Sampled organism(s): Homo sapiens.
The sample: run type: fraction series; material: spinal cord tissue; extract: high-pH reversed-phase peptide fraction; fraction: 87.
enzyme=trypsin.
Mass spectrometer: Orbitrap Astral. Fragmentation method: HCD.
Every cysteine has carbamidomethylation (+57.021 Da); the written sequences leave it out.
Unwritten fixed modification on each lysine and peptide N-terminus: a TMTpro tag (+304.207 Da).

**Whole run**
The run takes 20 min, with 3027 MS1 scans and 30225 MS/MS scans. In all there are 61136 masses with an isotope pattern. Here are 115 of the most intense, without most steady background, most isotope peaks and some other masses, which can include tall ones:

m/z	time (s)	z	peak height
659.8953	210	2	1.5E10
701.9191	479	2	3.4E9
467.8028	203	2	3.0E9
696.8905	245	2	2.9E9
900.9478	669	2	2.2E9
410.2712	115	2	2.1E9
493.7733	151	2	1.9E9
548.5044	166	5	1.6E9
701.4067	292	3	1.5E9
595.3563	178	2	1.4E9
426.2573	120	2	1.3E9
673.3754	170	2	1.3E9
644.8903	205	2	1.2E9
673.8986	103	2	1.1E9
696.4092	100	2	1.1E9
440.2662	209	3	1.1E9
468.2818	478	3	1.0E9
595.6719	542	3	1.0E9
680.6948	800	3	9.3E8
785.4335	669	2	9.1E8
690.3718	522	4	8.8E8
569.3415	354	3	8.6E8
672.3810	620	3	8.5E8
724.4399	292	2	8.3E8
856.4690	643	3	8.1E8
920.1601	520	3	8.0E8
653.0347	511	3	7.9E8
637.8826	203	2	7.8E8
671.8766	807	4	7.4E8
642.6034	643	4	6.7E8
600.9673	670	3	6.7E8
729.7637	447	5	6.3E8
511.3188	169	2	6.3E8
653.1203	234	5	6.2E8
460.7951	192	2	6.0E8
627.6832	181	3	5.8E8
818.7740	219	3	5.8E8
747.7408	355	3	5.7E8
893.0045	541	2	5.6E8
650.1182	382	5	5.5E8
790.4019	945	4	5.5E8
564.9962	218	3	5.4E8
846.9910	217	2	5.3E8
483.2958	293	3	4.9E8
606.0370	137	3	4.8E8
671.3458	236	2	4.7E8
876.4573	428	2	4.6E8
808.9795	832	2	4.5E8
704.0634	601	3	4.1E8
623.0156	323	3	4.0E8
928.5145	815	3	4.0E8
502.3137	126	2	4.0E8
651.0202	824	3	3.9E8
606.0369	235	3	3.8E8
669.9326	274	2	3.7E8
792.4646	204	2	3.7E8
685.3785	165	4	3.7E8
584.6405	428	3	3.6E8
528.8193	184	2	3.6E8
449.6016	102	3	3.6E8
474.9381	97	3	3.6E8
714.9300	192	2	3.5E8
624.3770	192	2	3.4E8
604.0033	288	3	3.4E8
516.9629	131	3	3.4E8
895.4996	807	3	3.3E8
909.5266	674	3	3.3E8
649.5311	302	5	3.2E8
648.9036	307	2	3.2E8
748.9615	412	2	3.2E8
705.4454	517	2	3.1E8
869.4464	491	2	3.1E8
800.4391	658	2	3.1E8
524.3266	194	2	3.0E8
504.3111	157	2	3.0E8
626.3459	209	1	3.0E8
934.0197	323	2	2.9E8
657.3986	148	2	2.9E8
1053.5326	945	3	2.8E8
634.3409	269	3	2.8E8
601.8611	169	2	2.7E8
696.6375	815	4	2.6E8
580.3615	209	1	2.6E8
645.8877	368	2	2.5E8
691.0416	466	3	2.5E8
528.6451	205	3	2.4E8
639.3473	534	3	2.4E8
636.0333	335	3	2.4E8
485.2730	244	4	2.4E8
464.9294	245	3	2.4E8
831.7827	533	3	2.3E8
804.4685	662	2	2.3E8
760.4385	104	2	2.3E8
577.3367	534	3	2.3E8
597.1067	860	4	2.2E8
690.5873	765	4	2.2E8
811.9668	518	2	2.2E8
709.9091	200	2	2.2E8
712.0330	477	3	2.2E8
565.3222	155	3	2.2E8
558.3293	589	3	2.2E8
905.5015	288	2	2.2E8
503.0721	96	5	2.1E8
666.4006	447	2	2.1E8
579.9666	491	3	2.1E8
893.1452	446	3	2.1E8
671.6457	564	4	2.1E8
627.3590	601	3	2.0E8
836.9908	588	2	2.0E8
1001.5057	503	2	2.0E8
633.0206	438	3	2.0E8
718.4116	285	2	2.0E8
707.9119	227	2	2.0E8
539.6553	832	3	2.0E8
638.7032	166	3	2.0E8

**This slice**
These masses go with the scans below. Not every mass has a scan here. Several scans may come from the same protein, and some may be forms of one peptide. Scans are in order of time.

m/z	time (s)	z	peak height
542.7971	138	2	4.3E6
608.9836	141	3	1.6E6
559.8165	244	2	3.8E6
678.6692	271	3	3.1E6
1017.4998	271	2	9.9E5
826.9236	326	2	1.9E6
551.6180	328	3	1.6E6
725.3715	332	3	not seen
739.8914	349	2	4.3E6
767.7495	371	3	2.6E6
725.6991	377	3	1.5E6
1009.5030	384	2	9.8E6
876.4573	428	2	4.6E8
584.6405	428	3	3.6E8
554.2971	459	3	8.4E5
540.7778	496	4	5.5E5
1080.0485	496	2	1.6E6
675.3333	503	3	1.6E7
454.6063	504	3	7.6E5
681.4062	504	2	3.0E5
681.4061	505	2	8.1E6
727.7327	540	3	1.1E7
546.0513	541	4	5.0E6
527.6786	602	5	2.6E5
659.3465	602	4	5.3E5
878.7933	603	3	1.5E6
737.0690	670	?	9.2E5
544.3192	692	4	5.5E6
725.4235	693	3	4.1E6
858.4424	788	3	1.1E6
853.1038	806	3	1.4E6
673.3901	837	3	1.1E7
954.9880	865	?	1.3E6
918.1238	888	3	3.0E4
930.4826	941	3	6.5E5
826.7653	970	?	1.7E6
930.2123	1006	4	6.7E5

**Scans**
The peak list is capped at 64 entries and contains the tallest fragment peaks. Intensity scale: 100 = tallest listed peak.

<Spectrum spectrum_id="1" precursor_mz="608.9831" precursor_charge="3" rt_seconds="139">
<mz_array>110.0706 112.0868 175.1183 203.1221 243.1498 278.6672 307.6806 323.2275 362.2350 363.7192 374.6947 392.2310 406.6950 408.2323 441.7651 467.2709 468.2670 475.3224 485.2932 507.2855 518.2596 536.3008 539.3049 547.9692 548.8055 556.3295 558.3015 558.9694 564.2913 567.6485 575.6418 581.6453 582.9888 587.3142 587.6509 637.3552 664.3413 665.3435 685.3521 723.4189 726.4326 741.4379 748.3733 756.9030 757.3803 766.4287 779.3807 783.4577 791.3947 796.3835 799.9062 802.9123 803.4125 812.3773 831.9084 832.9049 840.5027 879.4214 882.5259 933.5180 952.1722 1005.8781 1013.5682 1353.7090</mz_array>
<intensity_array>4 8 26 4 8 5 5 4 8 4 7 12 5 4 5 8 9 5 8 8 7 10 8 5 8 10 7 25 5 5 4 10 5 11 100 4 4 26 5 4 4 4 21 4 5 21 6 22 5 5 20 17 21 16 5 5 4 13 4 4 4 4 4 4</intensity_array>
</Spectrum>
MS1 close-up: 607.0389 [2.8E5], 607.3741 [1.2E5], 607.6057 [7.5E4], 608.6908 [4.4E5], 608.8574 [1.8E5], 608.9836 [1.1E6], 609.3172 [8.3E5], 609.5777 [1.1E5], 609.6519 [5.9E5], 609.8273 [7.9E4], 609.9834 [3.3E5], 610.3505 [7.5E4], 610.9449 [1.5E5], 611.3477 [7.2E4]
Putative peptide: SSGEM[Oxidation]MVGGLAPGRR
Certainty: 0.98
Interpreted peaks: 112.0868 (imm. R-NH3) | 175.1183 (y1) | 243.1498 (y4²⁺) | 278.6672 (y5²⁺) | 363.7192 (y7²⁺) | 392.2310 (y8²⁺) | 441.7651 (y9²⁺) | 468.2670 (y4-NH3) | 485.2932 (y4) | 507.2855 (y10²⁺) | 536.3008 (b3) | 539.3049 (y5-NH3) | 556.3295 (y5) | 587.6509 (precursor-CH4SO³⁺) | 665.3435 (b4) | 726.4326 (y7) | 748.3733 (b5-CH4SO) | 766.4287 (y8-NH3) | 783.4577 (y8) | 812.3773 (b5) | 879.4214 (b6-CH4SO) | 882.5259 (y9) | 1013.5682 (y10)

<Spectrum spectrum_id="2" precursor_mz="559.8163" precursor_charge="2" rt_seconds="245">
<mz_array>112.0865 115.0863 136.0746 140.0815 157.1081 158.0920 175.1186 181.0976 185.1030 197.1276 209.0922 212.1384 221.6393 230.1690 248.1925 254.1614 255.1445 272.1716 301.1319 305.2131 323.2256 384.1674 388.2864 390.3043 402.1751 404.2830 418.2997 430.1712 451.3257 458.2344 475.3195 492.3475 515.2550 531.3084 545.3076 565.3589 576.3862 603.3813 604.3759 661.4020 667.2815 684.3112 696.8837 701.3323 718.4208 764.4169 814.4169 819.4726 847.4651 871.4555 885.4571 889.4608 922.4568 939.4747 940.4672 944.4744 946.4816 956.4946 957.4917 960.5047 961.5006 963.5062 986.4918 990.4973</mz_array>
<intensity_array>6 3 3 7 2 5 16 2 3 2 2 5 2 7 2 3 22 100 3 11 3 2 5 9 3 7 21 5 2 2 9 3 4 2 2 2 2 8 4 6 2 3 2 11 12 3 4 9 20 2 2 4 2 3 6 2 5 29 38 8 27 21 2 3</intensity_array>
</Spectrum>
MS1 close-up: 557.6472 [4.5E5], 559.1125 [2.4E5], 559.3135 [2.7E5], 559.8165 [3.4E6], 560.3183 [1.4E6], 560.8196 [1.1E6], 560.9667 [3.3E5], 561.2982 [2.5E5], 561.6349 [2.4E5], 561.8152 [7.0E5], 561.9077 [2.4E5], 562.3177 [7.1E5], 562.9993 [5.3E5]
Putative peptide: R[Deamidated]AAGGEPR
Certainty: 0.90
Interpreted peaks: 112.0865 (imm. R-NH3) | 157.1081 (y1-H2O) | 158.0920 (y1-NH3) | 175.1186 (y1) | 254.1614 (y2-H2O) | 255.1445 (y2-NH3) | 272.1716 (y2) | 305.2131 (tag ion) | 458.2344 (y4) | 515.2550 (y5) | 576.3862 (a3) | 604.3759 (b3) | 661.4020 (b4) | 718.4208 (b5) | 847.4651 (b6)

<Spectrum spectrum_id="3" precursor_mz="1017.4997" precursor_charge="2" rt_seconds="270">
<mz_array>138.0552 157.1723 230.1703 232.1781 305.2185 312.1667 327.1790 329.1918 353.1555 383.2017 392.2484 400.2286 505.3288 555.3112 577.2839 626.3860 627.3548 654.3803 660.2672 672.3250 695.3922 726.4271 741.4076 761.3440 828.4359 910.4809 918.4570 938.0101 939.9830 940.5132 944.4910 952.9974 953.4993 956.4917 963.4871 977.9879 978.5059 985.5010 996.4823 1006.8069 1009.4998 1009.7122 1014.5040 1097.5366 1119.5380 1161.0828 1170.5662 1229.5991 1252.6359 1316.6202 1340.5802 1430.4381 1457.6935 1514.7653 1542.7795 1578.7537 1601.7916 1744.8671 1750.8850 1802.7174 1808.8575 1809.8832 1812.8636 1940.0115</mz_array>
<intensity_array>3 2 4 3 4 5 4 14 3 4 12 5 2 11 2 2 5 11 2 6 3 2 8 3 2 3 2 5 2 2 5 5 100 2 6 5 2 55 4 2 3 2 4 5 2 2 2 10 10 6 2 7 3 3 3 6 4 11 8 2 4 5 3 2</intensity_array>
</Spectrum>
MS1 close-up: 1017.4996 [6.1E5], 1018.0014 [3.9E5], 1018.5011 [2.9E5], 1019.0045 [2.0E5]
Putative peptide: SYVSSGEM[Oxidation]M[Oxidation]VGGLAPGR
Certainty: 0.99
Interpreted peaks: 312.1667 (y3-NH3) | 329.1918 (y3) | 383.2017 (y4-NH3) | 392.2484 (b1) | 400.2286 (y4) | 555.3112 (b2) | 626.3860 (a3) | 627.3548 (y7) | 654.3803 (b3) | 726.4271 (y8) | 741.4076 (b4) | 828.4359 (b5) | 956.4917 (y10-CH4SO) | 985.5010 (precursor-CH4SO²⁺) | 996.4823 (b7-H2O) | 1014.5040 (b7) | 1097.5366 (b8-CH4SO) | 1316.6202 (y14-CH4SO) | 1457.6935 (b12-CH4SO) | 1578.7537 (y16-CH4SO)

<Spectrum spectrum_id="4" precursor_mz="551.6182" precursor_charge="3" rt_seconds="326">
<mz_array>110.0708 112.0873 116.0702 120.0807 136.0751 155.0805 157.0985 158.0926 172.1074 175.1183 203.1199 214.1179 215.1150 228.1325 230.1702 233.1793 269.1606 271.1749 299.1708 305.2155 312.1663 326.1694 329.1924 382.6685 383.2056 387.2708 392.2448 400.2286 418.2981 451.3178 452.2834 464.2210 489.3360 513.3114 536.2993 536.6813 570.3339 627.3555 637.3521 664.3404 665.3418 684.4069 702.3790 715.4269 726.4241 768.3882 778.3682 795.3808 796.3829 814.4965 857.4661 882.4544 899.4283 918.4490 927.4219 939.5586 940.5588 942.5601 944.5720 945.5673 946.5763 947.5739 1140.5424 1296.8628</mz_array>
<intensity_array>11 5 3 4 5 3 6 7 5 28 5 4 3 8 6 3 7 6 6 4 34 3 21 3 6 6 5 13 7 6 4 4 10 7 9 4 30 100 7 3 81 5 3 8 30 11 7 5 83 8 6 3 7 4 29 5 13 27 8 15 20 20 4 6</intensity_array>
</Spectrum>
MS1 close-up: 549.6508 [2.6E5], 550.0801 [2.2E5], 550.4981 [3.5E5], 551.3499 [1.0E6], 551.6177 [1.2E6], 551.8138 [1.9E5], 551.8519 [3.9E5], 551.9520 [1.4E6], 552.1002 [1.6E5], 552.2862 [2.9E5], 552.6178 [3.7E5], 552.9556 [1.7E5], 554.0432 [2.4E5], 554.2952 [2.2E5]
Against scan 1, the neutral mass is about 172.09 Da lighter. Recurring here: scan 1's b3, b4 and y1.
Putative peptide: SSGEMMVGGLAPGR
Certainty: 0.99
Interpreted peaks: 112.0873 (imm. R-NH3) | 155.0805 (internal PG) | 157.0985 (internal VG) | 158.0926 (y1-NH3) | 175.1183 (y1) | 214.1179 (internal VGG) | 215.1150 (y2-NH3) | 228.1325 (internal GGL) | 299.1708 (internal GGLA) | 305.2155 (tag ion) | 312.1663 (y3-NH3) | 329.1924 (y3) | 383.2056 (y4-NH3) | 392.2448 (b1) | 400.2286 (y4) | 513.3114 (y5) | 536.2993 (b3) | 570.3339 (y6) | 627.3555 (y7) | 665.3418 (b4) | 726.4241 (y8) | 768.3882 (a5) | 778.3682 (b5-H2O) | 796.3829 (b5) | 857.4661 (y9) | 899.4283 (a6) | 927.4219 (b6) | 1140.5424 (b9)

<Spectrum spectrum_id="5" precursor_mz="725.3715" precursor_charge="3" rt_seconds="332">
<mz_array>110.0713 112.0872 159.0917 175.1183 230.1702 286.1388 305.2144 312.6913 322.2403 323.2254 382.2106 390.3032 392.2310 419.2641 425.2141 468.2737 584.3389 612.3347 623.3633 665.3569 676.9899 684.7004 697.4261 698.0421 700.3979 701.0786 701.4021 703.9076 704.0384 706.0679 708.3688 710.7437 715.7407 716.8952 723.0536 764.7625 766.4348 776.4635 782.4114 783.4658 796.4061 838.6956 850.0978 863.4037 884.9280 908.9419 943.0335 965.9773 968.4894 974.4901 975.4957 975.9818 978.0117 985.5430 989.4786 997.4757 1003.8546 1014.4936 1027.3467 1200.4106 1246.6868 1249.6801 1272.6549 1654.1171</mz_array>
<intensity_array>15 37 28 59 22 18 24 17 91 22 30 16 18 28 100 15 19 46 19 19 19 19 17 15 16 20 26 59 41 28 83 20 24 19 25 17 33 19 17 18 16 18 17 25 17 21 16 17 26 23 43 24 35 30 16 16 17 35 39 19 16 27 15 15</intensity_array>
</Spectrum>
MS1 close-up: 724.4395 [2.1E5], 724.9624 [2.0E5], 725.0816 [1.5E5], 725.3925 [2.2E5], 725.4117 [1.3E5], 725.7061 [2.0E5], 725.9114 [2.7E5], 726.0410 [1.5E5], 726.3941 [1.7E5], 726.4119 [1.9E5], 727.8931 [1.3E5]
Putative peptide: SYVSSGEM[Oxidation]MVGGLAPGRR
Certainty: 0.30
Not ruled out: SYVSSGEMM[Oxidation]VGGLAPGRR (0.30)
Interpreted peaks, assuming the first: 112.0872 (imm. R-NH3) | 175.1183 (y1) | 305.2144 (tag ion) | 392.2310 (y8²⁺) | 468.2737 (y4-NH3) | 704.0384 (precursor-CH4SO³⁺) | 766.4348 (y8-NH3) | 783.4658 (y8) | 1014.4936 (b7)

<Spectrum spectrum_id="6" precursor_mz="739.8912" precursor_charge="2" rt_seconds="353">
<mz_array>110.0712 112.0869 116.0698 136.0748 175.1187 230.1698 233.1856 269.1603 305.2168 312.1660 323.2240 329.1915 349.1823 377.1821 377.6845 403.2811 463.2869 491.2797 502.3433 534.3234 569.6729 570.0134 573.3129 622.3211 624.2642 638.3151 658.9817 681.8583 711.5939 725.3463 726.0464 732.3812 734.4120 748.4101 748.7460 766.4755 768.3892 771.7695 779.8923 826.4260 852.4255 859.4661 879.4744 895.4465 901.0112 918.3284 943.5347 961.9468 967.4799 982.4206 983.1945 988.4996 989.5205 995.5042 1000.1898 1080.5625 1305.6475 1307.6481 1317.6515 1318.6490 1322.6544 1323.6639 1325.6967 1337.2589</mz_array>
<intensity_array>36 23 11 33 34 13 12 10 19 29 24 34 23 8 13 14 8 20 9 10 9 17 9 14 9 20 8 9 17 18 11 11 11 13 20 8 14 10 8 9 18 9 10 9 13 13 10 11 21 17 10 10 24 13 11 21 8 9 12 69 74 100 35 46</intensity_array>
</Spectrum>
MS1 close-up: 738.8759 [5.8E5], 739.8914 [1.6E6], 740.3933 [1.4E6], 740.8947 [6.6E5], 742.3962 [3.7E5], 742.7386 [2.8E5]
Against scan 4, the neutral mass is about 174.06 Da lighter. The peaks in common include that scan's y1 and y3. Shifted by that mass: that scan's b4 to 491.2797 (b2 here), b5 to 622.3211 (b3 here).
Putative peptide: GEMMVGGLAPGR
Certainty: 0.65
Interpreted peaks: 112.0869 (imm. R-NH3) | 175.1187 (y1) | 312.1660 (y3-NH3) | 329.1915 (y3) | 463.2869 (a2) | 491.2797 (b2) | 622.3211 (b3) | 852.4255 (b5) | 988.4996 (y10)

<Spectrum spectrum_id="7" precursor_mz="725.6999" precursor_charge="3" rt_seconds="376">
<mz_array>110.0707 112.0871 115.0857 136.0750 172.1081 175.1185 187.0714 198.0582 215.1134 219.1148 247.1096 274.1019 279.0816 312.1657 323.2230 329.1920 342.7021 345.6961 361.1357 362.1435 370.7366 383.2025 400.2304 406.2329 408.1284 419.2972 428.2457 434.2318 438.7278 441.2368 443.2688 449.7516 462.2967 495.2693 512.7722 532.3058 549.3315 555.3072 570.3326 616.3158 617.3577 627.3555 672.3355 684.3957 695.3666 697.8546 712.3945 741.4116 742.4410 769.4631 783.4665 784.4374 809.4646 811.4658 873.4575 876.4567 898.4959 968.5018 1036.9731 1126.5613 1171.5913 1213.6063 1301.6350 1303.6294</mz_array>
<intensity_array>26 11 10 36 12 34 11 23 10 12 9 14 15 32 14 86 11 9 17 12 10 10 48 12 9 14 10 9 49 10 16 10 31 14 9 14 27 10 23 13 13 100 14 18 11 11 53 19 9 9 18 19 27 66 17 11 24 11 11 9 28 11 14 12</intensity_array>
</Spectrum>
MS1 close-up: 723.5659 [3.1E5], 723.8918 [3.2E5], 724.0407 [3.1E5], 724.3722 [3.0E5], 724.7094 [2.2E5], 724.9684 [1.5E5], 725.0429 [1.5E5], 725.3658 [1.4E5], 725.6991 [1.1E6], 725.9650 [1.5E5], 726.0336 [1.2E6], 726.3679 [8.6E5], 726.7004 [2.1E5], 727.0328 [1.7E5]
Compared with scan 3, the neutral mass is about 141.09 Da heavier. Recurring here: that scan's y3, y4 and y7.
Putative peptide: R[Deamidated]SYVSSGEMM[Oxidation]VGGLAPGR
Certainty: 0.85
Interpreted peaks: 112.0871 (imm. R-NH3) | 136.0750 (imm. Y) | 175.1185 (y1) | 187.0714 (internal GE) | 215.1134 (y2-NH3) | 219.1148 (internal M[Oxidation]V-CO) | 247.1096 (internal M[Oxidation]V) | 274.1019 (internal SGE) | 279.0816 (internal MM[Oxidation]) | 312.1657 (y3-NH3) | 329.1920 (y3) | 361.1357 (internal SSGE) | 383.2025 (y4-NH3) | 400.2304 (y4) | 406.2329 (b4²⁺) | 408.1284 (internal EMM[Oxidation]) | 441.2368 (b5-NH3²⁺) | 449.7516 (b5²⁺) | 462.2967 (b1) | 512.7722 (b7-H2O²⁺) | 532.3058 (b2-NH3) | 549.3315 (b2) | 570.3326 (y6) | 627.3555 (y7) | 684.3957 (a3) | 695.3666 (b3-NH3) | 712.3945 (b3) | 783.4665 (a4) | 809.4646 (y9-CH4SO) | 811.4658 (b4) | 873.4575 (y9) | 898.4959 (b5) | 968.5018 (b6-NH3) | 1126.5613 (y12-CH4SO) | 1171.5913 (b8)

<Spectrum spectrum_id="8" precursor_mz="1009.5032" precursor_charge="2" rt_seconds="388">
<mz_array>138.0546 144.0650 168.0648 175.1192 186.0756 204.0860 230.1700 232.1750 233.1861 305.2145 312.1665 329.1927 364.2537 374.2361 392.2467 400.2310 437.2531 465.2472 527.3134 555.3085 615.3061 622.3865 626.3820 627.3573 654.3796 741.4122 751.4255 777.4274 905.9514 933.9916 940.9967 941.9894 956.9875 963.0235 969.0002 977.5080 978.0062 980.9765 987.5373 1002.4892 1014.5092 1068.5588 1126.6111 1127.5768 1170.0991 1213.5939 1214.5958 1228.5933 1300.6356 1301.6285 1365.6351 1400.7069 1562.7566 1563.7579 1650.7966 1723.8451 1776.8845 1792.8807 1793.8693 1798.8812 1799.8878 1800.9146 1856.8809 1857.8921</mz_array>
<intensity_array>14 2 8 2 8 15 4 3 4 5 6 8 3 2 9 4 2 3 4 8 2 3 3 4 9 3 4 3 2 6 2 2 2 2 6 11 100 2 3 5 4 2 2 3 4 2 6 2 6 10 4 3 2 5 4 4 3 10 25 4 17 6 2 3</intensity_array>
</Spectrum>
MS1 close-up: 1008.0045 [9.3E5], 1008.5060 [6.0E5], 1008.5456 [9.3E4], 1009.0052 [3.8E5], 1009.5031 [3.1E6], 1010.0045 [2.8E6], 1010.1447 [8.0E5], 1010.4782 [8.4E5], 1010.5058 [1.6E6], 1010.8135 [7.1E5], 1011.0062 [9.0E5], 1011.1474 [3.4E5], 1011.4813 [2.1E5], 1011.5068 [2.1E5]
Against scan 3, the neutral mass is about 15.99 Da lighter. The peaks in common include that scan's b1, b2, b3, b4, b7, y3, y4 and y7.
Putative peptide: SYVSSGEM[Oxidation]MVGGLAPGR
Certainty: 0.50
Not ruled out: SYVSSGEMM[Oxidation]VGGLAPGR (0.45)
Interpreted peaks, assuming the first: 175.1192 (y1) | 305.2145 (tag ion) | 312.1665 (y3-NH3) | 329.1927 (y3) | 364.2537 (a1) | 392.2467 (b1) | 400.2310 (y4) | 527.3134 (a2) | 555.3085 (b2) | 626.3820 (a3) | 627.3573 (y7) | 654.3796 (b3) | 741.4122 (b4) | 977.5080 (precursor-CH4SO²⁺) | 1014.5092 (b7) | 1213.5939 (y13-CH4SO) | 1228.5933 (b9-CH4SO) | 1300.6356 (y14-CH4SO) | 1562.7566 (y16-CH4SO)

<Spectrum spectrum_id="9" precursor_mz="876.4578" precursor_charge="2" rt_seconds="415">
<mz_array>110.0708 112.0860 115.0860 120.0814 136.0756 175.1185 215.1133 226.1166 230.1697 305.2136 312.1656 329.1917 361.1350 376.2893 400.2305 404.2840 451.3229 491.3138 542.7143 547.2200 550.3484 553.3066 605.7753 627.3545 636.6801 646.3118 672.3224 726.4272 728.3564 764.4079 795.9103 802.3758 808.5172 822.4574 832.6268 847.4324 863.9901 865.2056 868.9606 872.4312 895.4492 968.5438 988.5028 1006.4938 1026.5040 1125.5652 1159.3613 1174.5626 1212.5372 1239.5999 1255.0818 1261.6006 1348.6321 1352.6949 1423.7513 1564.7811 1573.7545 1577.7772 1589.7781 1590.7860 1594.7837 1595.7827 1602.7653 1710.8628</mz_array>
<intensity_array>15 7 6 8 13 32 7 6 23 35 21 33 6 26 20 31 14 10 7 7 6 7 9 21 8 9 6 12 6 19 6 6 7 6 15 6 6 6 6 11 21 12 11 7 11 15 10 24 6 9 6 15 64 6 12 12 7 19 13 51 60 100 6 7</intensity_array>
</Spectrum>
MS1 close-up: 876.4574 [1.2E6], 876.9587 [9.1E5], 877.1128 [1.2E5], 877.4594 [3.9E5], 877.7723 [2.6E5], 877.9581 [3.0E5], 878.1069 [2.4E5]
Relative to scan 4, the neutral mass is about 99.07 Da heavier. Recurring here: scan 4's y1, y3, y4, y7 and y8. Shifted by that mass: scan 4's b1 to 491.3138 (b2 here), b4 to 764.4079 (b5 here), b5 to 895.4492 (b6 here), b6 to 1026.5040 (b7 here), b9 to 1239.5999 (b10 here).
Putative peptide: VSSGEMMVGGLAPGR
Certainty: 0.99
Interpreted peaks: 112.0860 (imm. R-NH3) | 175.1185 (y1) | 215.1133 (y2-NH3) | 226.1166 (internal APG) | 305.2136 (tag ion) | 312.1656 (y3-NH3) | 329.1917 (y3) | 361.1350 (internal SSGE) | 376.2893 (a1) | 400.2305 (y4) | 404.2840 (b1) | 491.3138 (b2) | 550.3484 (a3) | 553.3066 (y6-NH3) | 627.3545 (y7) | 726.4272 (y8) | 764.4079 (b5) | 895.4492 (b6) | 988.5028 (y10) | 1026.5040 (b7) | 1125.5652 (b8) | 1174.5626 (y12) | 1239.5999 (b10) | 1261.6006 (y13) | 1348.6321 (y14) | 1352.6949 (b11) | 1577.7772 (b14)

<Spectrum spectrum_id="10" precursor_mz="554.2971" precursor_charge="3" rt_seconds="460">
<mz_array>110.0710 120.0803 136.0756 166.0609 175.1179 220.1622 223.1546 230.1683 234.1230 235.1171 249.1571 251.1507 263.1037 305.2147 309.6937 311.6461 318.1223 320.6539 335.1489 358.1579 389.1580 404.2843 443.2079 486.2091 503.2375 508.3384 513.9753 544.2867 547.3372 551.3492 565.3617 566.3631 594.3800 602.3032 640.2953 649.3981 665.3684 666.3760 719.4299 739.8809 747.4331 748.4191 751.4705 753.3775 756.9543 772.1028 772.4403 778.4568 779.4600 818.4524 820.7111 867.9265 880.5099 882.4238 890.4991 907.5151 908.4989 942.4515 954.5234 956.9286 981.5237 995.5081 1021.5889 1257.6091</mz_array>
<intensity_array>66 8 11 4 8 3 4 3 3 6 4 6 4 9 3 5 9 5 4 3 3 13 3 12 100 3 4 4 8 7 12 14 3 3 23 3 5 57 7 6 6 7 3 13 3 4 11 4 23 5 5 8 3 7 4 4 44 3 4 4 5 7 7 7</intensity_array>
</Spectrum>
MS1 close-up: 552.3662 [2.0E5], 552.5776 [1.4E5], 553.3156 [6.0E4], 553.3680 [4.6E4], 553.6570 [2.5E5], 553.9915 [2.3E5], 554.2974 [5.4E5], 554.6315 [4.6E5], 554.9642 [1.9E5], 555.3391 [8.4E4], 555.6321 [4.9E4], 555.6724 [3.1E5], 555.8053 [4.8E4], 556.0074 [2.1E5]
Putative peptide: VFDLELHPACR
Certainty: 0.99
Interpreted peaks: 110.0710 (imm. H) | 120.0803 (imm. F) | 175.1179 (y1) | 223.1546 (internal LH-CO) | 235.1171 (internal HP) | 251.1507 (internal LH) | 263.1037 (internal FD) | 305.2147 (tag ion) | 318.1223 (y2-NH3) | 320.6539 (y5²⁺) | 335.1489 (y2) | 358.1579 (internal DLE) | 389.1580 (y3-NH3) | 404.2843 (b1) | 486.2091 (y4-NH3) | 503.2375 (y4) | 551.3492 (b2) | 640.2953 (y5) | 666.3760 (b3) | 751.4705 (a4) | 753.3775 (y6) | 779.4600 (b4) | 880.5099 (a5) | 882.4238 (y7) | 890.4991 (b5-H2O) | 908.4989 (b5) | 995.5081 (y8) | 1021.5889 (b6) | 1257.6091 (y10)

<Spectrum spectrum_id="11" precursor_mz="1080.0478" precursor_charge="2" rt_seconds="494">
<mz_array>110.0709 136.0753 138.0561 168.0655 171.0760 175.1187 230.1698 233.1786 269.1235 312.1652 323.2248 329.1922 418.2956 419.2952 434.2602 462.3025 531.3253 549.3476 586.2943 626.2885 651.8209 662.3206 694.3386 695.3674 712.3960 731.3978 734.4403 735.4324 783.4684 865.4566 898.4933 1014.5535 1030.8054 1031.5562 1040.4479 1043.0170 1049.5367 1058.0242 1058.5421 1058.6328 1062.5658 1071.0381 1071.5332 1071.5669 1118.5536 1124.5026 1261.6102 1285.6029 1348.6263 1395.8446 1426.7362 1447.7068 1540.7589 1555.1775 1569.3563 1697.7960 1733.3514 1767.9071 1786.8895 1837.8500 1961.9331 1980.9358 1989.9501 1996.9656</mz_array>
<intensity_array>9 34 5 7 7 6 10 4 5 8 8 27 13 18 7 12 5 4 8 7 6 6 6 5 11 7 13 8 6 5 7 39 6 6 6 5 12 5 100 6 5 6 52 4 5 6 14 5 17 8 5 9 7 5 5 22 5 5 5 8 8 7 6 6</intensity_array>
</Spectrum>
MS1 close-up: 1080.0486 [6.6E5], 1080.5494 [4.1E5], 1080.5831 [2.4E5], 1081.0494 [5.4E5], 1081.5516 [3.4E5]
Putative peptide: R[Deamidated]SYVSSGEMMVGGLAPGR
Certainty: 0.40
Interpreted peaks: 136.0753 (imm. Y) | 175.1187 (y1) | 312.1652 (y3-NH3) | 329.1922 (y3) | 462.3025 (b1) | 531.3253 (b2-H2O) | 651.8209 (b9²⁺) | 695.3674 (b3-NH3) | 712.3960 (b3) | 898.4933 (b5) | 1071.0381 (precursor-H2O²⁺) | 1071.5332 (precursor-NH3²⁺) | 1261.6102 (y13) | 1285.6029 (b9-NH3) | 1348.6263 (y14) | 1447.7068 (y15) | 1697.7960 (y17)

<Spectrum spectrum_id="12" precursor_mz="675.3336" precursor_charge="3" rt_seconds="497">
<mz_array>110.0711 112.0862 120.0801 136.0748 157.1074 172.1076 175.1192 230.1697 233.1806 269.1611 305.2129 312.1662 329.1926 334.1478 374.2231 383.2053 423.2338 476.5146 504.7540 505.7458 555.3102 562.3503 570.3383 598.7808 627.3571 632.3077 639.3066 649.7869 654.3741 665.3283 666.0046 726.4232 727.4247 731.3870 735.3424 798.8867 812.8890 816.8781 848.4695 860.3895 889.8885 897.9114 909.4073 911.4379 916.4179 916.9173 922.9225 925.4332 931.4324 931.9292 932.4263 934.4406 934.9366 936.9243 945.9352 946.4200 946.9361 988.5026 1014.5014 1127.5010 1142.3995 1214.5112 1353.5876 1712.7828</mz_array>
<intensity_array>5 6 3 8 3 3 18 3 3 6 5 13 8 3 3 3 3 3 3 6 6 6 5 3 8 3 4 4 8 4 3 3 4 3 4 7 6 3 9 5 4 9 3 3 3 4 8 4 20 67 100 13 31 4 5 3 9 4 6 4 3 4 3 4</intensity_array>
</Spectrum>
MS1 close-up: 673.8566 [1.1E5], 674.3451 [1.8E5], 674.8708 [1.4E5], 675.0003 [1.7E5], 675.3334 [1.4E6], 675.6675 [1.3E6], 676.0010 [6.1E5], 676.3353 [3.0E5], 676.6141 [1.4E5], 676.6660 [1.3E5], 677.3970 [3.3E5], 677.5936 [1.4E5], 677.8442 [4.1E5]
Against scan 3, the neutral mass is about 10.01 Da lighter. Recurring here: that scan's b2, b3, y3, y7 and y8.
Putative peptide: SYVSSGEMMVGGLAPGR, carrying a sodium ion in place of a proton (+21.982 Da) at an undetermined site
Certainty: 0.90
Interpreted peaks: 112.0862 (imm. R-NH3) | 136.0748 (imm. Y) | 157.1074 (y1-H2O) | 175.1192 (y1) | 305.2129 (tag ion) | 312.1662 (y3-NH3) | 329.1926 (y3) | 383.2053 (y4-NH3) | 555.3102 (b2) | 570.3383 (y6) | 598.7808 (y12²⁺) | 627.3571 (y7) | 654.3741 (b3) | 726.4232 (y8) | 735.3424 (y15²⁺) | 816.8781 (y16²⁺) | 988.5026 (y10) | 1353.5876 (y14-NH3)

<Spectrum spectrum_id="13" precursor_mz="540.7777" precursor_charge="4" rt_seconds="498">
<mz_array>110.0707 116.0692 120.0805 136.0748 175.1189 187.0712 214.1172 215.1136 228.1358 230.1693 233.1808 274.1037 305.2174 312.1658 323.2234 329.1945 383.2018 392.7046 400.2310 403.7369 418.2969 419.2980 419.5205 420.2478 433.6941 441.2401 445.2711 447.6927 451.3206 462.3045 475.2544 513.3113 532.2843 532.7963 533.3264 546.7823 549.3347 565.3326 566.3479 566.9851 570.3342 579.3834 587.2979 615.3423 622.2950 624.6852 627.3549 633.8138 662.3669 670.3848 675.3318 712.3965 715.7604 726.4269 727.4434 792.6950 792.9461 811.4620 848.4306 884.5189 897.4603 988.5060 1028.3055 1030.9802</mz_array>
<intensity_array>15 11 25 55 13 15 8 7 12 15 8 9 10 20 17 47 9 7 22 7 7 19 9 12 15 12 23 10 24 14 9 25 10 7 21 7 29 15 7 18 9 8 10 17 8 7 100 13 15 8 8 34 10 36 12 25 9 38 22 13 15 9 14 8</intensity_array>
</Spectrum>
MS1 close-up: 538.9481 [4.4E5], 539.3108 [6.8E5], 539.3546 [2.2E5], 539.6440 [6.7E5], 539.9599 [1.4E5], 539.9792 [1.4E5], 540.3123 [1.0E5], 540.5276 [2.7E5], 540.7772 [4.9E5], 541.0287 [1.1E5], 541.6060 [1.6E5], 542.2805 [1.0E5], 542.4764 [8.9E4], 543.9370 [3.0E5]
Putative peptide: RSYVSSGEMMVGGLAPGR with an M+2 precursor
Certainty: 0.90
Interpreted peaks: 136.0748 (imm. Y) | 175.1189 (y1) | 214.1172 (internal VGG) | 215.1136 (y2-NH3) | 228.1358 (internal GGL) | 274.1037 (internal SGE) | 312.1658 (y3-NH3) | 329.1945 (y3) | 383.2018 (y4-NH3) | 400.2310 (y4) | 513.3113 (y5) | 570.3342 (y6) | 622.2950 (y13-H2O²⁺) | 627.3549 (y7) | 726.4269 (y8) | 988.5060 (y10)

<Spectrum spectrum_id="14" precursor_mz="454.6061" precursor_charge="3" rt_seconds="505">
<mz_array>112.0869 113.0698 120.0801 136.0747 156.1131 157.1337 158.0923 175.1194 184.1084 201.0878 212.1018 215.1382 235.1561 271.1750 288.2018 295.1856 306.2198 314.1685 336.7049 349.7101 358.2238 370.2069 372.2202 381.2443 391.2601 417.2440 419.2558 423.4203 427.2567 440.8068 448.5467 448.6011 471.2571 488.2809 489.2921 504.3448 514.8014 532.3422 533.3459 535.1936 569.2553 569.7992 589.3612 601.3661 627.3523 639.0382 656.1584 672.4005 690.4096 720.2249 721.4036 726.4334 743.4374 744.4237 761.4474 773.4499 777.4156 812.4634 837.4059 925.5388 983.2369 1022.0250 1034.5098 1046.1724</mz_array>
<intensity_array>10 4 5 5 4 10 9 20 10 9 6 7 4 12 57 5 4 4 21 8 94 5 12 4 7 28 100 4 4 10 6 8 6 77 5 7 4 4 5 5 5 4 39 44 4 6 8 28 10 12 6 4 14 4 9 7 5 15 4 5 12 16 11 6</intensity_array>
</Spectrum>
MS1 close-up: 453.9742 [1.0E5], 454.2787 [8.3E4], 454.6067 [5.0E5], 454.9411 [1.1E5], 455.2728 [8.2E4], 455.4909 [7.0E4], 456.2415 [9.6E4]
Putative peptide: NLGTALAELR
Certainty: 0.99
Interpreted peaks: 112.0869 (imm. R-NH3) | 158.0923 (y1-NH3) | 175.1194 (y1) | 201.0878 (internal AE) | 271.1750 (y2-NH3) | 288.2018 (y2) | 314.1685 (internal LAE) | 336.7049 (y6²⁺) | 391.2601 (a1) | 417.2440 (y3) | 419.2558 (b1) | 427.2567 (internal LAEL) | 448.6011 (precursor-H2O³⁺) | 471.2571 (y4-NH3) | 488.2809 (y4) | 504.3448 (a2) | 532.3422 (b2) | 589.3612 (b3) | 601.3661 (y5) | 672.4005 (y6) | 690.4096 (b4) | 743.4374 (b5-H2O) | 744.4237 (b5-NH3) | 761.4474 (b5) | 773.4499 (y7) | 812.4634 (y8-H2O) | 925.5388 (y9-H2O)

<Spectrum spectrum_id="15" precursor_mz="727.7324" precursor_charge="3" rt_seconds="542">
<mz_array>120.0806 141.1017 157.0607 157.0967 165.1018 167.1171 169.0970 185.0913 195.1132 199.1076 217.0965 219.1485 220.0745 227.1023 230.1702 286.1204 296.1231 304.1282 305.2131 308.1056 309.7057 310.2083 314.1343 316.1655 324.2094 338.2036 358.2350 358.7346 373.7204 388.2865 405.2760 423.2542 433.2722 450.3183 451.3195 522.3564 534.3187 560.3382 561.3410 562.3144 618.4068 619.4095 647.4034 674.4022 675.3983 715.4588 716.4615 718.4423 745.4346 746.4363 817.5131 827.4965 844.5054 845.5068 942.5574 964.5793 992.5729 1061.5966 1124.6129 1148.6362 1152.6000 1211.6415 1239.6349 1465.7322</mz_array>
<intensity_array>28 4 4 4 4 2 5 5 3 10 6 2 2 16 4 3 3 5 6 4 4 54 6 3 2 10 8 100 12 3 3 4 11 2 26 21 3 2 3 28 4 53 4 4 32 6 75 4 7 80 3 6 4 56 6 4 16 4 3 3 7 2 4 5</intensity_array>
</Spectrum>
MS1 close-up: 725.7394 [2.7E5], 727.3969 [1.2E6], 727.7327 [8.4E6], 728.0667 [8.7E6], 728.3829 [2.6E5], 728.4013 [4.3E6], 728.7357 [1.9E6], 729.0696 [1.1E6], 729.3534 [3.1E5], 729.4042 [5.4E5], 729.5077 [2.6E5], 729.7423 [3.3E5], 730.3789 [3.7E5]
Putative peptide: QELAVFCSPEPPAK
Certainty: 0.99
Interpreted peaks: 120.0806 (imm. F) | 141.1017 (internal PA-CO) | 157.0967 (internal SP-CO) | 167.1171 (internal PP-CO) | 169.0970 (internal PA) | 185.0913 (internal SP) | 195.1132 (internal PP) | 199.1076 (internal PE-CO) | 227.1023 (internal PE) | 296.1231 (internal SPE-H2O) | 305.2131 (tag ion) | 308.1056 (internal FC) | 310.2083 (y3²⁺) | 314.1343 (internal SPE) | 358.7346 (y4²⁺) | 405.2760 (a1) | 423.2542 (y5²⁺) | 433.2722 (b1) | 451.3195 (y1) | 522.3564 (y2) | 534.3187 (a2) | 562.3144 (b2) | 619.4095 (y3) | 647.4034 (a3) | 675.3983 (b3) | 716.4615 (y4) | 718.4423 (a4) | 746.4363 (b4) | 817.5131 (a5) | 827.4965 (b5-H2O) | 845.5068 (b5) | 942.5574 (y6) | 964.5793 (a6) | 992.5729 (b6) | 1124.6129 (a7) | 1152.6000 (b7) | 1211.6415 (a8) | 1239.6349 (b8) | 1465.7322 (b10)

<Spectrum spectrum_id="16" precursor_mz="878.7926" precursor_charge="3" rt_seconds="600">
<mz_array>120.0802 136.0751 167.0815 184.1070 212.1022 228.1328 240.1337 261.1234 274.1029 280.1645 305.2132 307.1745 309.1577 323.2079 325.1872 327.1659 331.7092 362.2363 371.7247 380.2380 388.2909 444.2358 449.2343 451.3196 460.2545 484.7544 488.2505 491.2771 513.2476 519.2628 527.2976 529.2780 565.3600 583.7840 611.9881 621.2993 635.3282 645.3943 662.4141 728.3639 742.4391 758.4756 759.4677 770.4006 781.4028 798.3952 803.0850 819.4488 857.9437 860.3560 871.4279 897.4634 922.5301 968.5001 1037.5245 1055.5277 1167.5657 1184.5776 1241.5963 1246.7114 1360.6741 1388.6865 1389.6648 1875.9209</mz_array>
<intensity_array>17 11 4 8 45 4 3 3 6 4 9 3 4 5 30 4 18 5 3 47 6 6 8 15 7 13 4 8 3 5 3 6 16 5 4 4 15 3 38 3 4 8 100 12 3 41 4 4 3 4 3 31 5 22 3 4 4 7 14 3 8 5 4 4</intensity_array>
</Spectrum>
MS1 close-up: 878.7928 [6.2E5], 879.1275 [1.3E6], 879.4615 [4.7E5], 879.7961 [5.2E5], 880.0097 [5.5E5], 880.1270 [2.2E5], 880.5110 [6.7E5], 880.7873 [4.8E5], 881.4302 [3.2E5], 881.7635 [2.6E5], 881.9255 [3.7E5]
Putative peptide: GESGYVASEGFPNLYPPNK
Certainty: 0.99
Interpreted peaks: 120.0802 (imm. F) | 136.0751 (imm. Y) | 184.1070 (internal PN-CO) | 212.1022 (internal PN) | 228.1328 (internal NL) | 261.1234 (internal YP) | 274.1029 (internal ESG) | 305.2132 (tag ion) | 309.1577 (internal PPN) | 325.1872 (internal PNL) | 331.7092 (y3²⁺) | 362.2363 (b1) | 371.7247 (y4-NH3²⁺) | 380.2380 (y4²⁺) | 451.3196 (y1) | 488.2505 (internal PNLY) | 491.2771 (b2) | 565.3600 (y2) | 635.3282 (b4) | 645.3943 (y3-NH3) | 662.4141 (y3) | 742.4391 (y4-NH3) | 759.4677 (y4) | 770.4006 (a5) | 798.3952 (b5) | 897.4634 (b6) | 922.5301 (y5) | 968.5001 (b7) | 1037.5245 (b8-H2O) | 1055.5277 (b8) | 1184.5776 (b9) | 1241.5963 (b10) | 1246.7114 (y8) | 1875.9209 (b15)

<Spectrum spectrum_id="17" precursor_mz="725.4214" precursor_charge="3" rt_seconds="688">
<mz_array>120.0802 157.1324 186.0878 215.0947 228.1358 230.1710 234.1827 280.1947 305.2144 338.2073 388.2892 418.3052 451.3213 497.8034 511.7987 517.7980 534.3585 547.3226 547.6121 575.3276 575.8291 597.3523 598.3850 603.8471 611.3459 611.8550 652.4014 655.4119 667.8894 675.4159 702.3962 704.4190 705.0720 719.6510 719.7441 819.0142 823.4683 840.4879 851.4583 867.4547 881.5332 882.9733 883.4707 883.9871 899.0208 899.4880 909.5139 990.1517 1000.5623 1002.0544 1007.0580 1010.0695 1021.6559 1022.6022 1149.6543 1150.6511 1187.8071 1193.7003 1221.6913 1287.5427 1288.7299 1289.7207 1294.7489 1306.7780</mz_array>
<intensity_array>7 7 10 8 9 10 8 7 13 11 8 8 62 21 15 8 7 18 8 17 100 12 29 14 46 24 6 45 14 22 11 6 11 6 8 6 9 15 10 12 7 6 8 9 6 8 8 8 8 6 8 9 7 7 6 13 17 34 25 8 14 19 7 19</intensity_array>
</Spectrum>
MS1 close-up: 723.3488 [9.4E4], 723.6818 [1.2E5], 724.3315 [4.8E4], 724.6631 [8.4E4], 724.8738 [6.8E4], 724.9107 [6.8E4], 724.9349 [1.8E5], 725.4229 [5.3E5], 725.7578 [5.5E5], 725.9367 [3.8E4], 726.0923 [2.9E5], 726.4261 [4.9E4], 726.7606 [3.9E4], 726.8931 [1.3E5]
Putative peptide: RVDFSLAGALNAGFK
Certainty: 0.99
Interpreted peaks: 120.0802 (imm. F) | 186.0878 (internal NA) | 228.1358 (internal LN) | 305.2144 (tag ion) | 338.2073 (b3²⁺) | 451.3213 (y1) | 511.7987 (b6²⁺) | 547.3226 (b7²⁺) | 575.8291 (b8²⁺) | 598.3850 (y2) | 611.3459 (b9²⁺) | 655.4119 (y3) | 667.8894 (b10²⁺) | 675.4159 (b3) | 719.7441 (precursor-NH3³⁺) | 823.4683 (y5-NH3) | 840.4879 (y5) | 909.5139 (b5) | 1022.6022 (b6) | 1150.6511 (b8) | 1193.7003 (a9) | 1221.6913 (b9)

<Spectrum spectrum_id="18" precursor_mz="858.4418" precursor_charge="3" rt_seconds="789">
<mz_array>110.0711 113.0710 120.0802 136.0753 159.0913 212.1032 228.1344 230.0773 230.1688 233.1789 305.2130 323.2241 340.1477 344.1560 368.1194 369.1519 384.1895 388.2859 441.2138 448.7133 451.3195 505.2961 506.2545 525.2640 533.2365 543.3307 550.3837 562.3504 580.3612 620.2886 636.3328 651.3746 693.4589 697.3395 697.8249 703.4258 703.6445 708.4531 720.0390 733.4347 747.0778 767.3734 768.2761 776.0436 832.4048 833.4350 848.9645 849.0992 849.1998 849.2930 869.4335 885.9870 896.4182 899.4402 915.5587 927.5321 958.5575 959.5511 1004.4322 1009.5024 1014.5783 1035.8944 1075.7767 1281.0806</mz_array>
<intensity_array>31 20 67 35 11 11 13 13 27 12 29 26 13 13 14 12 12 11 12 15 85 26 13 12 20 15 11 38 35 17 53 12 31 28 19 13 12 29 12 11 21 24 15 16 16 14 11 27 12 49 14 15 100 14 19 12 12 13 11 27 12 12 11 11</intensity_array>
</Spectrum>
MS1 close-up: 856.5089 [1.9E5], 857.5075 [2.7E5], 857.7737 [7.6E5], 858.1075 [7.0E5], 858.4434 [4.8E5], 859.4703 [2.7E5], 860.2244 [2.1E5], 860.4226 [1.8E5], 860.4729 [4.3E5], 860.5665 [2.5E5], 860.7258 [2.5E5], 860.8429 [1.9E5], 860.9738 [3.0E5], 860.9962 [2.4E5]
Putative peptide: AEMM[Oxidation]ELNDRFASYIEK with an M+2 precursor
Certainty: 0.70
Interpreted peaks: 120.0802 (imm. F) | 136.0753 (imm. Y) | 305.2130 (tag ion) | 451.3195 (y1) | 505.2961 (b2) | 562.3504 (y2-H2O) | 580.3612 (y2) | 636.3328 (b3) | 1014.5783 (y6)

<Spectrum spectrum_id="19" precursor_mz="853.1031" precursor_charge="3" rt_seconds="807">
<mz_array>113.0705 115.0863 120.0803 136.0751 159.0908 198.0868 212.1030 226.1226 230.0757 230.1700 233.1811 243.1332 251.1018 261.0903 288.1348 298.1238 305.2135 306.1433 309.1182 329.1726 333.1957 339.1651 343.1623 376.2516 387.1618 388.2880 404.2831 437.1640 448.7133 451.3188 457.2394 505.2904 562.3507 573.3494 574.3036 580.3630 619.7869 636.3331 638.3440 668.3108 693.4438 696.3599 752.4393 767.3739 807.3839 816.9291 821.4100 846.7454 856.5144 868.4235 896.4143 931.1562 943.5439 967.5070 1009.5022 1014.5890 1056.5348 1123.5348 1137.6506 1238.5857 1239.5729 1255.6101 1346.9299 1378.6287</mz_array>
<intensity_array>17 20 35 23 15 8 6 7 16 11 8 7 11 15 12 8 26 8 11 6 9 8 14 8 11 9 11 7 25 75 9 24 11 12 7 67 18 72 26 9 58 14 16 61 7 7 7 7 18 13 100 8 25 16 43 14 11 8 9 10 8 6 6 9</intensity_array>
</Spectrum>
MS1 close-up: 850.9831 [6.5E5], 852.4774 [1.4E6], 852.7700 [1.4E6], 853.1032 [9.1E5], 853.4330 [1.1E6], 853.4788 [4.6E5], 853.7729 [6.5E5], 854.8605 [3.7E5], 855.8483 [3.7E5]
Putative peptide: AEMMELN[Deamidated]DRFASYIEK with an M+1 precursor
Certainty: 0.90
Interpreted peaks: 120.0803 (imm. F) | 136.0751 (imm. Y) | 243.1332 (internal EL) | 251.1018 (internal SY) | 261.0903 (internal EM) | 288.1348 (internal FAS-H2O) | 305.2135 (tag ion) | 306.1433 (internal FAS) | 376.2516 (b1) | 387.1618 (internal N[Deamidated]DR) | 451.3188 (y1) | 505.2904 (b2) | 562.3507 (y2-H2O) | 580.3630 (y2) | 636.3331 (b3) | 693.4438 (y3) | 767.3739 (b4) | 807.3839 (b11²⁺) | 856.5144 (y4) | 868.4235 (a5) | 896.4143 (b5) | 943.5439 (y5) | 1009.5022 (b6) | 1014.5890 (y6) | 1239.5729 (b8) | 1378.6287 (b9-NH3)

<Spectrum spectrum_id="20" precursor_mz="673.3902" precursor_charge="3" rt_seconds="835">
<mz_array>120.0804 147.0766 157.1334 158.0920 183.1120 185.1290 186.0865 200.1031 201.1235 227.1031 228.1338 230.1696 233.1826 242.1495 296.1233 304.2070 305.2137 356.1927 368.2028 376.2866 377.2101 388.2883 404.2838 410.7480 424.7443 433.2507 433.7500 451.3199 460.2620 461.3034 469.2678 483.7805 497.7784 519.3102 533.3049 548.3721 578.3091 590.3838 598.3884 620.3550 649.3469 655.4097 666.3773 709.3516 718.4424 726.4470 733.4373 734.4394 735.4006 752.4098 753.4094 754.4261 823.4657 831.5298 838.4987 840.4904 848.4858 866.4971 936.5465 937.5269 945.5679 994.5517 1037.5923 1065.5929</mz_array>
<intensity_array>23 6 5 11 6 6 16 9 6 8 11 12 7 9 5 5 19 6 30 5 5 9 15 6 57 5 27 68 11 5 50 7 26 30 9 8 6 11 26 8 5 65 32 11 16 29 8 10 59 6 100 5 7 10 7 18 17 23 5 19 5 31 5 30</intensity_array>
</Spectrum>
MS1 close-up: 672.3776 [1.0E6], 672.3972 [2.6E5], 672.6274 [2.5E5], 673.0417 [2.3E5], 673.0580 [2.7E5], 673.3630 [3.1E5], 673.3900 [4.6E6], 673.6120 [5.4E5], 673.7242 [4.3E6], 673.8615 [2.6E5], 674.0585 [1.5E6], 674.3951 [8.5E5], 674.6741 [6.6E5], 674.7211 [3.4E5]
Relative to scan 17, this peptide measures about 156.09 Da lighter. Recurring here: that scan's y1, y2, y3 and y5. Shifted by that mass: that scan's b3 to 519.3102 (b2 here), b5 to 753.4094 (b4 here), b6 to 866.4971 (b5 here), b8 to 994.5517 (b7 here), b9 to 1065.5929 (b8 here).
Putative peptide: VDFSLAGALNAGFK
Certainty: 0.99
Interpreted peaks: 120.0804 (imm. F) | 157.1334 (internal LA-CO) | 158.0920 (internal NA-CO) | 183.1120 (internal SL-H2O) | 185.1290 (internal LA) | 186.0865 (internal NA) | 200.1031 (internal AGA) | 201.1235 (internal SL) | 228.1338 (internal LN) | 242.1495 (internal LAG) | 305.2137 (tag ion) | 356.1927 (internal GALN) | 376.2866 (a1) | 404.2838 (b1) | 451.3199 (y1) | 519.3102 (b2) | 598.3884 (y2) | 655.4097 (y3) | 666.3773 (b3) | 726.4470 (y4) | 735.4006 (b4-H2O) | 753.4094 (b4) | 823.4657 (y5-NH3) | 838.4987 (a5) | 840.4904 (y5) | 848.4858 (b5-H2O) | 866.4971 (b5) | 936.5465 (y6-NH3) | 937.5269 (b6) | 994.5517 (b7) | 1037.5923 (a8) | 1065.5929 (b8)

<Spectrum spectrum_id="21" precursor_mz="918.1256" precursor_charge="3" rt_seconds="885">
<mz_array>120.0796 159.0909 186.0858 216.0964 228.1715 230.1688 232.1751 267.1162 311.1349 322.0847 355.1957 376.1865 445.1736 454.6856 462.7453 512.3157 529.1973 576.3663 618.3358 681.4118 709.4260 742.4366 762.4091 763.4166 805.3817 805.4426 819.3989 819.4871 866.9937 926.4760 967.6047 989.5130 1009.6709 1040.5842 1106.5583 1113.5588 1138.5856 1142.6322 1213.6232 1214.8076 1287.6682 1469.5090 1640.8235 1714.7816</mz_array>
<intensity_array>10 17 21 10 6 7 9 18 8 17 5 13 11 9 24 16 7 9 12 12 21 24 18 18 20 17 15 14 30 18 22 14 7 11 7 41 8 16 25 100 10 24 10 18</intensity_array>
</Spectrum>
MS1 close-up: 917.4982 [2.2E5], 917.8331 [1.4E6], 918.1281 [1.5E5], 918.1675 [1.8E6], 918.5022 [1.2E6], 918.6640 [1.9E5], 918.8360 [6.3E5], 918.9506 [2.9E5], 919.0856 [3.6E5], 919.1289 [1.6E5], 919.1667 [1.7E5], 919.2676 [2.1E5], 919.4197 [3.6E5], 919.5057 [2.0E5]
Putative peptide: none found

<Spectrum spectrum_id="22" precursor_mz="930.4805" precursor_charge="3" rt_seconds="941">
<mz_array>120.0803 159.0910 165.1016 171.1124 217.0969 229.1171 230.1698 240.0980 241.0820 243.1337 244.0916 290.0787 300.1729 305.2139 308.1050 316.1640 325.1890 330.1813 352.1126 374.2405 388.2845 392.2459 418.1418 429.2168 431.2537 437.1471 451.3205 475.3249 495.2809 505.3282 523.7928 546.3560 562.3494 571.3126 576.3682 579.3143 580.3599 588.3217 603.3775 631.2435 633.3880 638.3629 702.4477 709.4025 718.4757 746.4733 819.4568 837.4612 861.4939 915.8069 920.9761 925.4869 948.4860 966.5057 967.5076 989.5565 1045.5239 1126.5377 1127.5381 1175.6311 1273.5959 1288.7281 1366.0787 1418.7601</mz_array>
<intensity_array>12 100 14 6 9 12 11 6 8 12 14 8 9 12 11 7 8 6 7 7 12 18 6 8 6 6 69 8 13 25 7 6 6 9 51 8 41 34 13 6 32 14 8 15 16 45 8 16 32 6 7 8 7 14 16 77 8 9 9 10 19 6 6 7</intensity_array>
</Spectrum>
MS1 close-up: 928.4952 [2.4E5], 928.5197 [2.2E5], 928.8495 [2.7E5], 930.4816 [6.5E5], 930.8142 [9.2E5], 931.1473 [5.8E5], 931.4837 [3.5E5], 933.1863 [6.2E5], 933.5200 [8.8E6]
Putative peptide: SIAGIDQWLEVFCEQEEK
Certainty: 0.99
Interpreted peaks: 120.0803 (imm. F) | 159.0910 (imm. W) | 171.1124 (internal GI) | 229.1171 (internal ID) | 243.1337 (internal LE) | 244.0916 (internal DQ) | 290.0787 (internal CE) | 300.1729 (internal WL) | 305.2139 (tag ion) | 308.1050 (internal FC) | 392.2459 (b1) | 418.1418 (internal CEQ) | 437.1471 (internal FCE) | 451.3205 (y1) | 505.3282 (b2) | 562.3494 (y2-H2O) | 576.3682 (b3) | 580.3599 (y2) | 633.3880 (b4) | 709.4025 (y3) | 718.4757 (a5) | 746.4733 (b5) | 819.4568 (y4-H2O) | 837.4612 (y4) | 861.4939 (b6) | 948.4860 (y5-H2O) | 966.5057 (y5) | 967.5076 (y5+i) | 989.5565 (b7) | 1126.5377 (y6) | 1127.5381 (y6+i) | 1175.6311 (b8) | 1273.5959 (y7) | 1288.7281 (b9)

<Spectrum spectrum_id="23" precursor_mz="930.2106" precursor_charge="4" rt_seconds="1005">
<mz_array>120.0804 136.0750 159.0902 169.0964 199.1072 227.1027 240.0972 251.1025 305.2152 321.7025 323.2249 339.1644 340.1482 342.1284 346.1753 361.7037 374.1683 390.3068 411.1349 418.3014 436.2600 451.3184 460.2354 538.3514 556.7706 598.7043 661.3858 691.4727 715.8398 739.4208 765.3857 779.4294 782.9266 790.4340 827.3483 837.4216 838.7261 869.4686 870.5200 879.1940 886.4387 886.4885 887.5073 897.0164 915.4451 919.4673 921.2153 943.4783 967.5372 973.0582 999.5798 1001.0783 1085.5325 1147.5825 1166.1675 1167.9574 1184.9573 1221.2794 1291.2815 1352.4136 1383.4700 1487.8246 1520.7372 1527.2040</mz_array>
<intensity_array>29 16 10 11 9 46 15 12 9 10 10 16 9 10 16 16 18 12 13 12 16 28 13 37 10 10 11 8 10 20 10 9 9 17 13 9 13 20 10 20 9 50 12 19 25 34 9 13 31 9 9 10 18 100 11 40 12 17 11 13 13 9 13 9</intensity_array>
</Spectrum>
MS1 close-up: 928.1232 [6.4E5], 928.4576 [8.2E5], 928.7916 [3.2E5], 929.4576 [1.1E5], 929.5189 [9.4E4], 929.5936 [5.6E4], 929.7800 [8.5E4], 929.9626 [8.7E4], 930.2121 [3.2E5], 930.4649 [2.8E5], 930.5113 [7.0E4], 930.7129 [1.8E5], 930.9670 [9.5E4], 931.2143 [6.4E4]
Putative peptide: LQDEELDPEFVQQVADFCSYIFSNSK with an M+1 precursor
Certainty: 0.90
Interpreted peaks: 120.0804 (imm. F) | 136.0750 (imm. Y) | 305.2152 (tag ion) | 342.1284 (internal DPE) | 361.7037 (y4-NH3²⁺) | 374.1683 (internal PEF) | 390.3068 (a1) | 411.1349 (internal CSY) | 418.3014 (b1) | 451.3184 (y1) | 538.3514 (y2) | 661.3858 (b3) | 739.4208 (y4) | 790.4340 (b4) | 869.4686 (y5-NH3) | 886.4885 (y5) | 919.4673 (b5) | 999.5798 (y6) | 1147.5825 (b7) | 1520.7372 (b10)

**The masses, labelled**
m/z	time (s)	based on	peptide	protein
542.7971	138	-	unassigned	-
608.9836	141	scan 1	SSGEM[Oxidation]MVGGLAPGRR	GFAP
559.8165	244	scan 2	R[Deamidated]AAGGEPR	XPC
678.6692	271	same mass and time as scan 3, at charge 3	SYVSSGEM[Oxidation]M[Oxidation]VGGLAPGR	GFAP
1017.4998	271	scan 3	SYVSSGEM[Oxidation]M[Oxidation]VGGLAPGR	GFAP
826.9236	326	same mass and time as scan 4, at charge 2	SSGEMMVGGLAPGR	GFAP
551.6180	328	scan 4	SSGEMMVGGLAPGR	GFAP
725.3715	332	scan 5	SYVSSGEM[Oxidation]MVGGLAPGRR (only a guess)	GFAP, if the peptide is right
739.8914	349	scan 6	GEMMVGGLAPGR (uncertain)	GFAP, if the peptide is right
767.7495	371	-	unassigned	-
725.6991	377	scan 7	R[Deamidated]SYVSSGEMM[Oxidation]VGGLAPGR	GFAP
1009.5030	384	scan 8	SYVSSGEM[Oxidation]MVGGLAPGR (site uncertain)	GFAP
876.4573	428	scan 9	VSSGEMMVGGLAPGR	GFAP
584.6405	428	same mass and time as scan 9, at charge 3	VSSGEMMVGGLAPGR	GFAP
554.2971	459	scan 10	VFDLELHPACR	PCOLCE
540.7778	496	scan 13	RSYVSSGEMMVGGLAPGR with an M+2 precursor	GFAP
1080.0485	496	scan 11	R[Deamidated]SYVSSGEMMVGGLAPGR (only a guess)	GFAP, if the peptide is right
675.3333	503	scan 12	SYVSSGEMMVGGLAPGR + a sodium ion in place of a proton (+21.982 Da) (site open)	GFAP
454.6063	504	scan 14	NLGTALAELR	TLN1
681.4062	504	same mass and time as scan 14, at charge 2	NLGTALAELR	TLN1
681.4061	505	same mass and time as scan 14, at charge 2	NLGTALAELR	TLN1
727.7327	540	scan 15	QELAVFCSPEPPAK	TLN1
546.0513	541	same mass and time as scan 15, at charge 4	QELAVFCSPEPPAK	TLN1
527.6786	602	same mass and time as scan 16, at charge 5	GESGYVASEGFPNLYPPNK	PCOLCE
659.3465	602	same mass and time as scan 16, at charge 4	GESGYVASEGFPNLYPPNK	PCOLCE
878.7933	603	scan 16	GESGYVASEGFPNLYPPNK	PCOLCE
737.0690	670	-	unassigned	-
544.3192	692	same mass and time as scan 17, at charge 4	RVDFSLAGALNAGFK	GFAP
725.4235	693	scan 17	RVDFSLAGALNAGFK	GFAP
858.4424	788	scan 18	AEMM[Oxidation]ELNDRFASYIEK with an M+2 precursor (uncertain)	GFAP, if the peptide is right
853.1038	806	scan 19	AEMMELN[Deamidated]DRFASYIEK with an M+1 precursor	GFAP
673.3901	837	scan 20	VDFSLAGALNAGFK	GFAP
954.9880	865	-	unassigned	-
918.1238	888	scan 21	unassigned	-
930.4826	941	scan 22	SIAGIDQWLEVFCEQEEK	XPC
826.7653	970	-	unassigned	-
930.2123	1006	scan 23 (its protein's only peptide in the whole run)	LQDEELDPEFVQQVADFCSYIFSNSK with an M+1 precursor	GBP1 (or a close relative) (rests on one peptide)

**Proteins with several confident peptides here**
- Scans 1, 3, 4, 7, 8, 9, 12, 13, 17, 19 and 20: 8 peptides of Glial fibrillary acidic protein (GFAP, P14136). These scans cover residues 12-30, 49-63 and 71-86 of its 432 residues. Scans 5, 6, 11 and 18 may belong here too.
- Scans 2 and 22: 2 peptides of DNA repair protein complementing XP-C cells (XPC, Q01831). These scans cover residues 5-12 and 524-541 of its 940 residues.
- Scans 10 and 16: 2 peptides of Procollagen C-endopeptidase enhancer 1 (PCOLCE, Q15113). These scans cover residues 43-61 and 81-91 of its 449 residues.
- Scans 14 and 15: 2 peptides of Talin-1 (TLN1, Q9Y490). These scans cover residues 1026-1035 and 2155-2168 of its 2541 residues.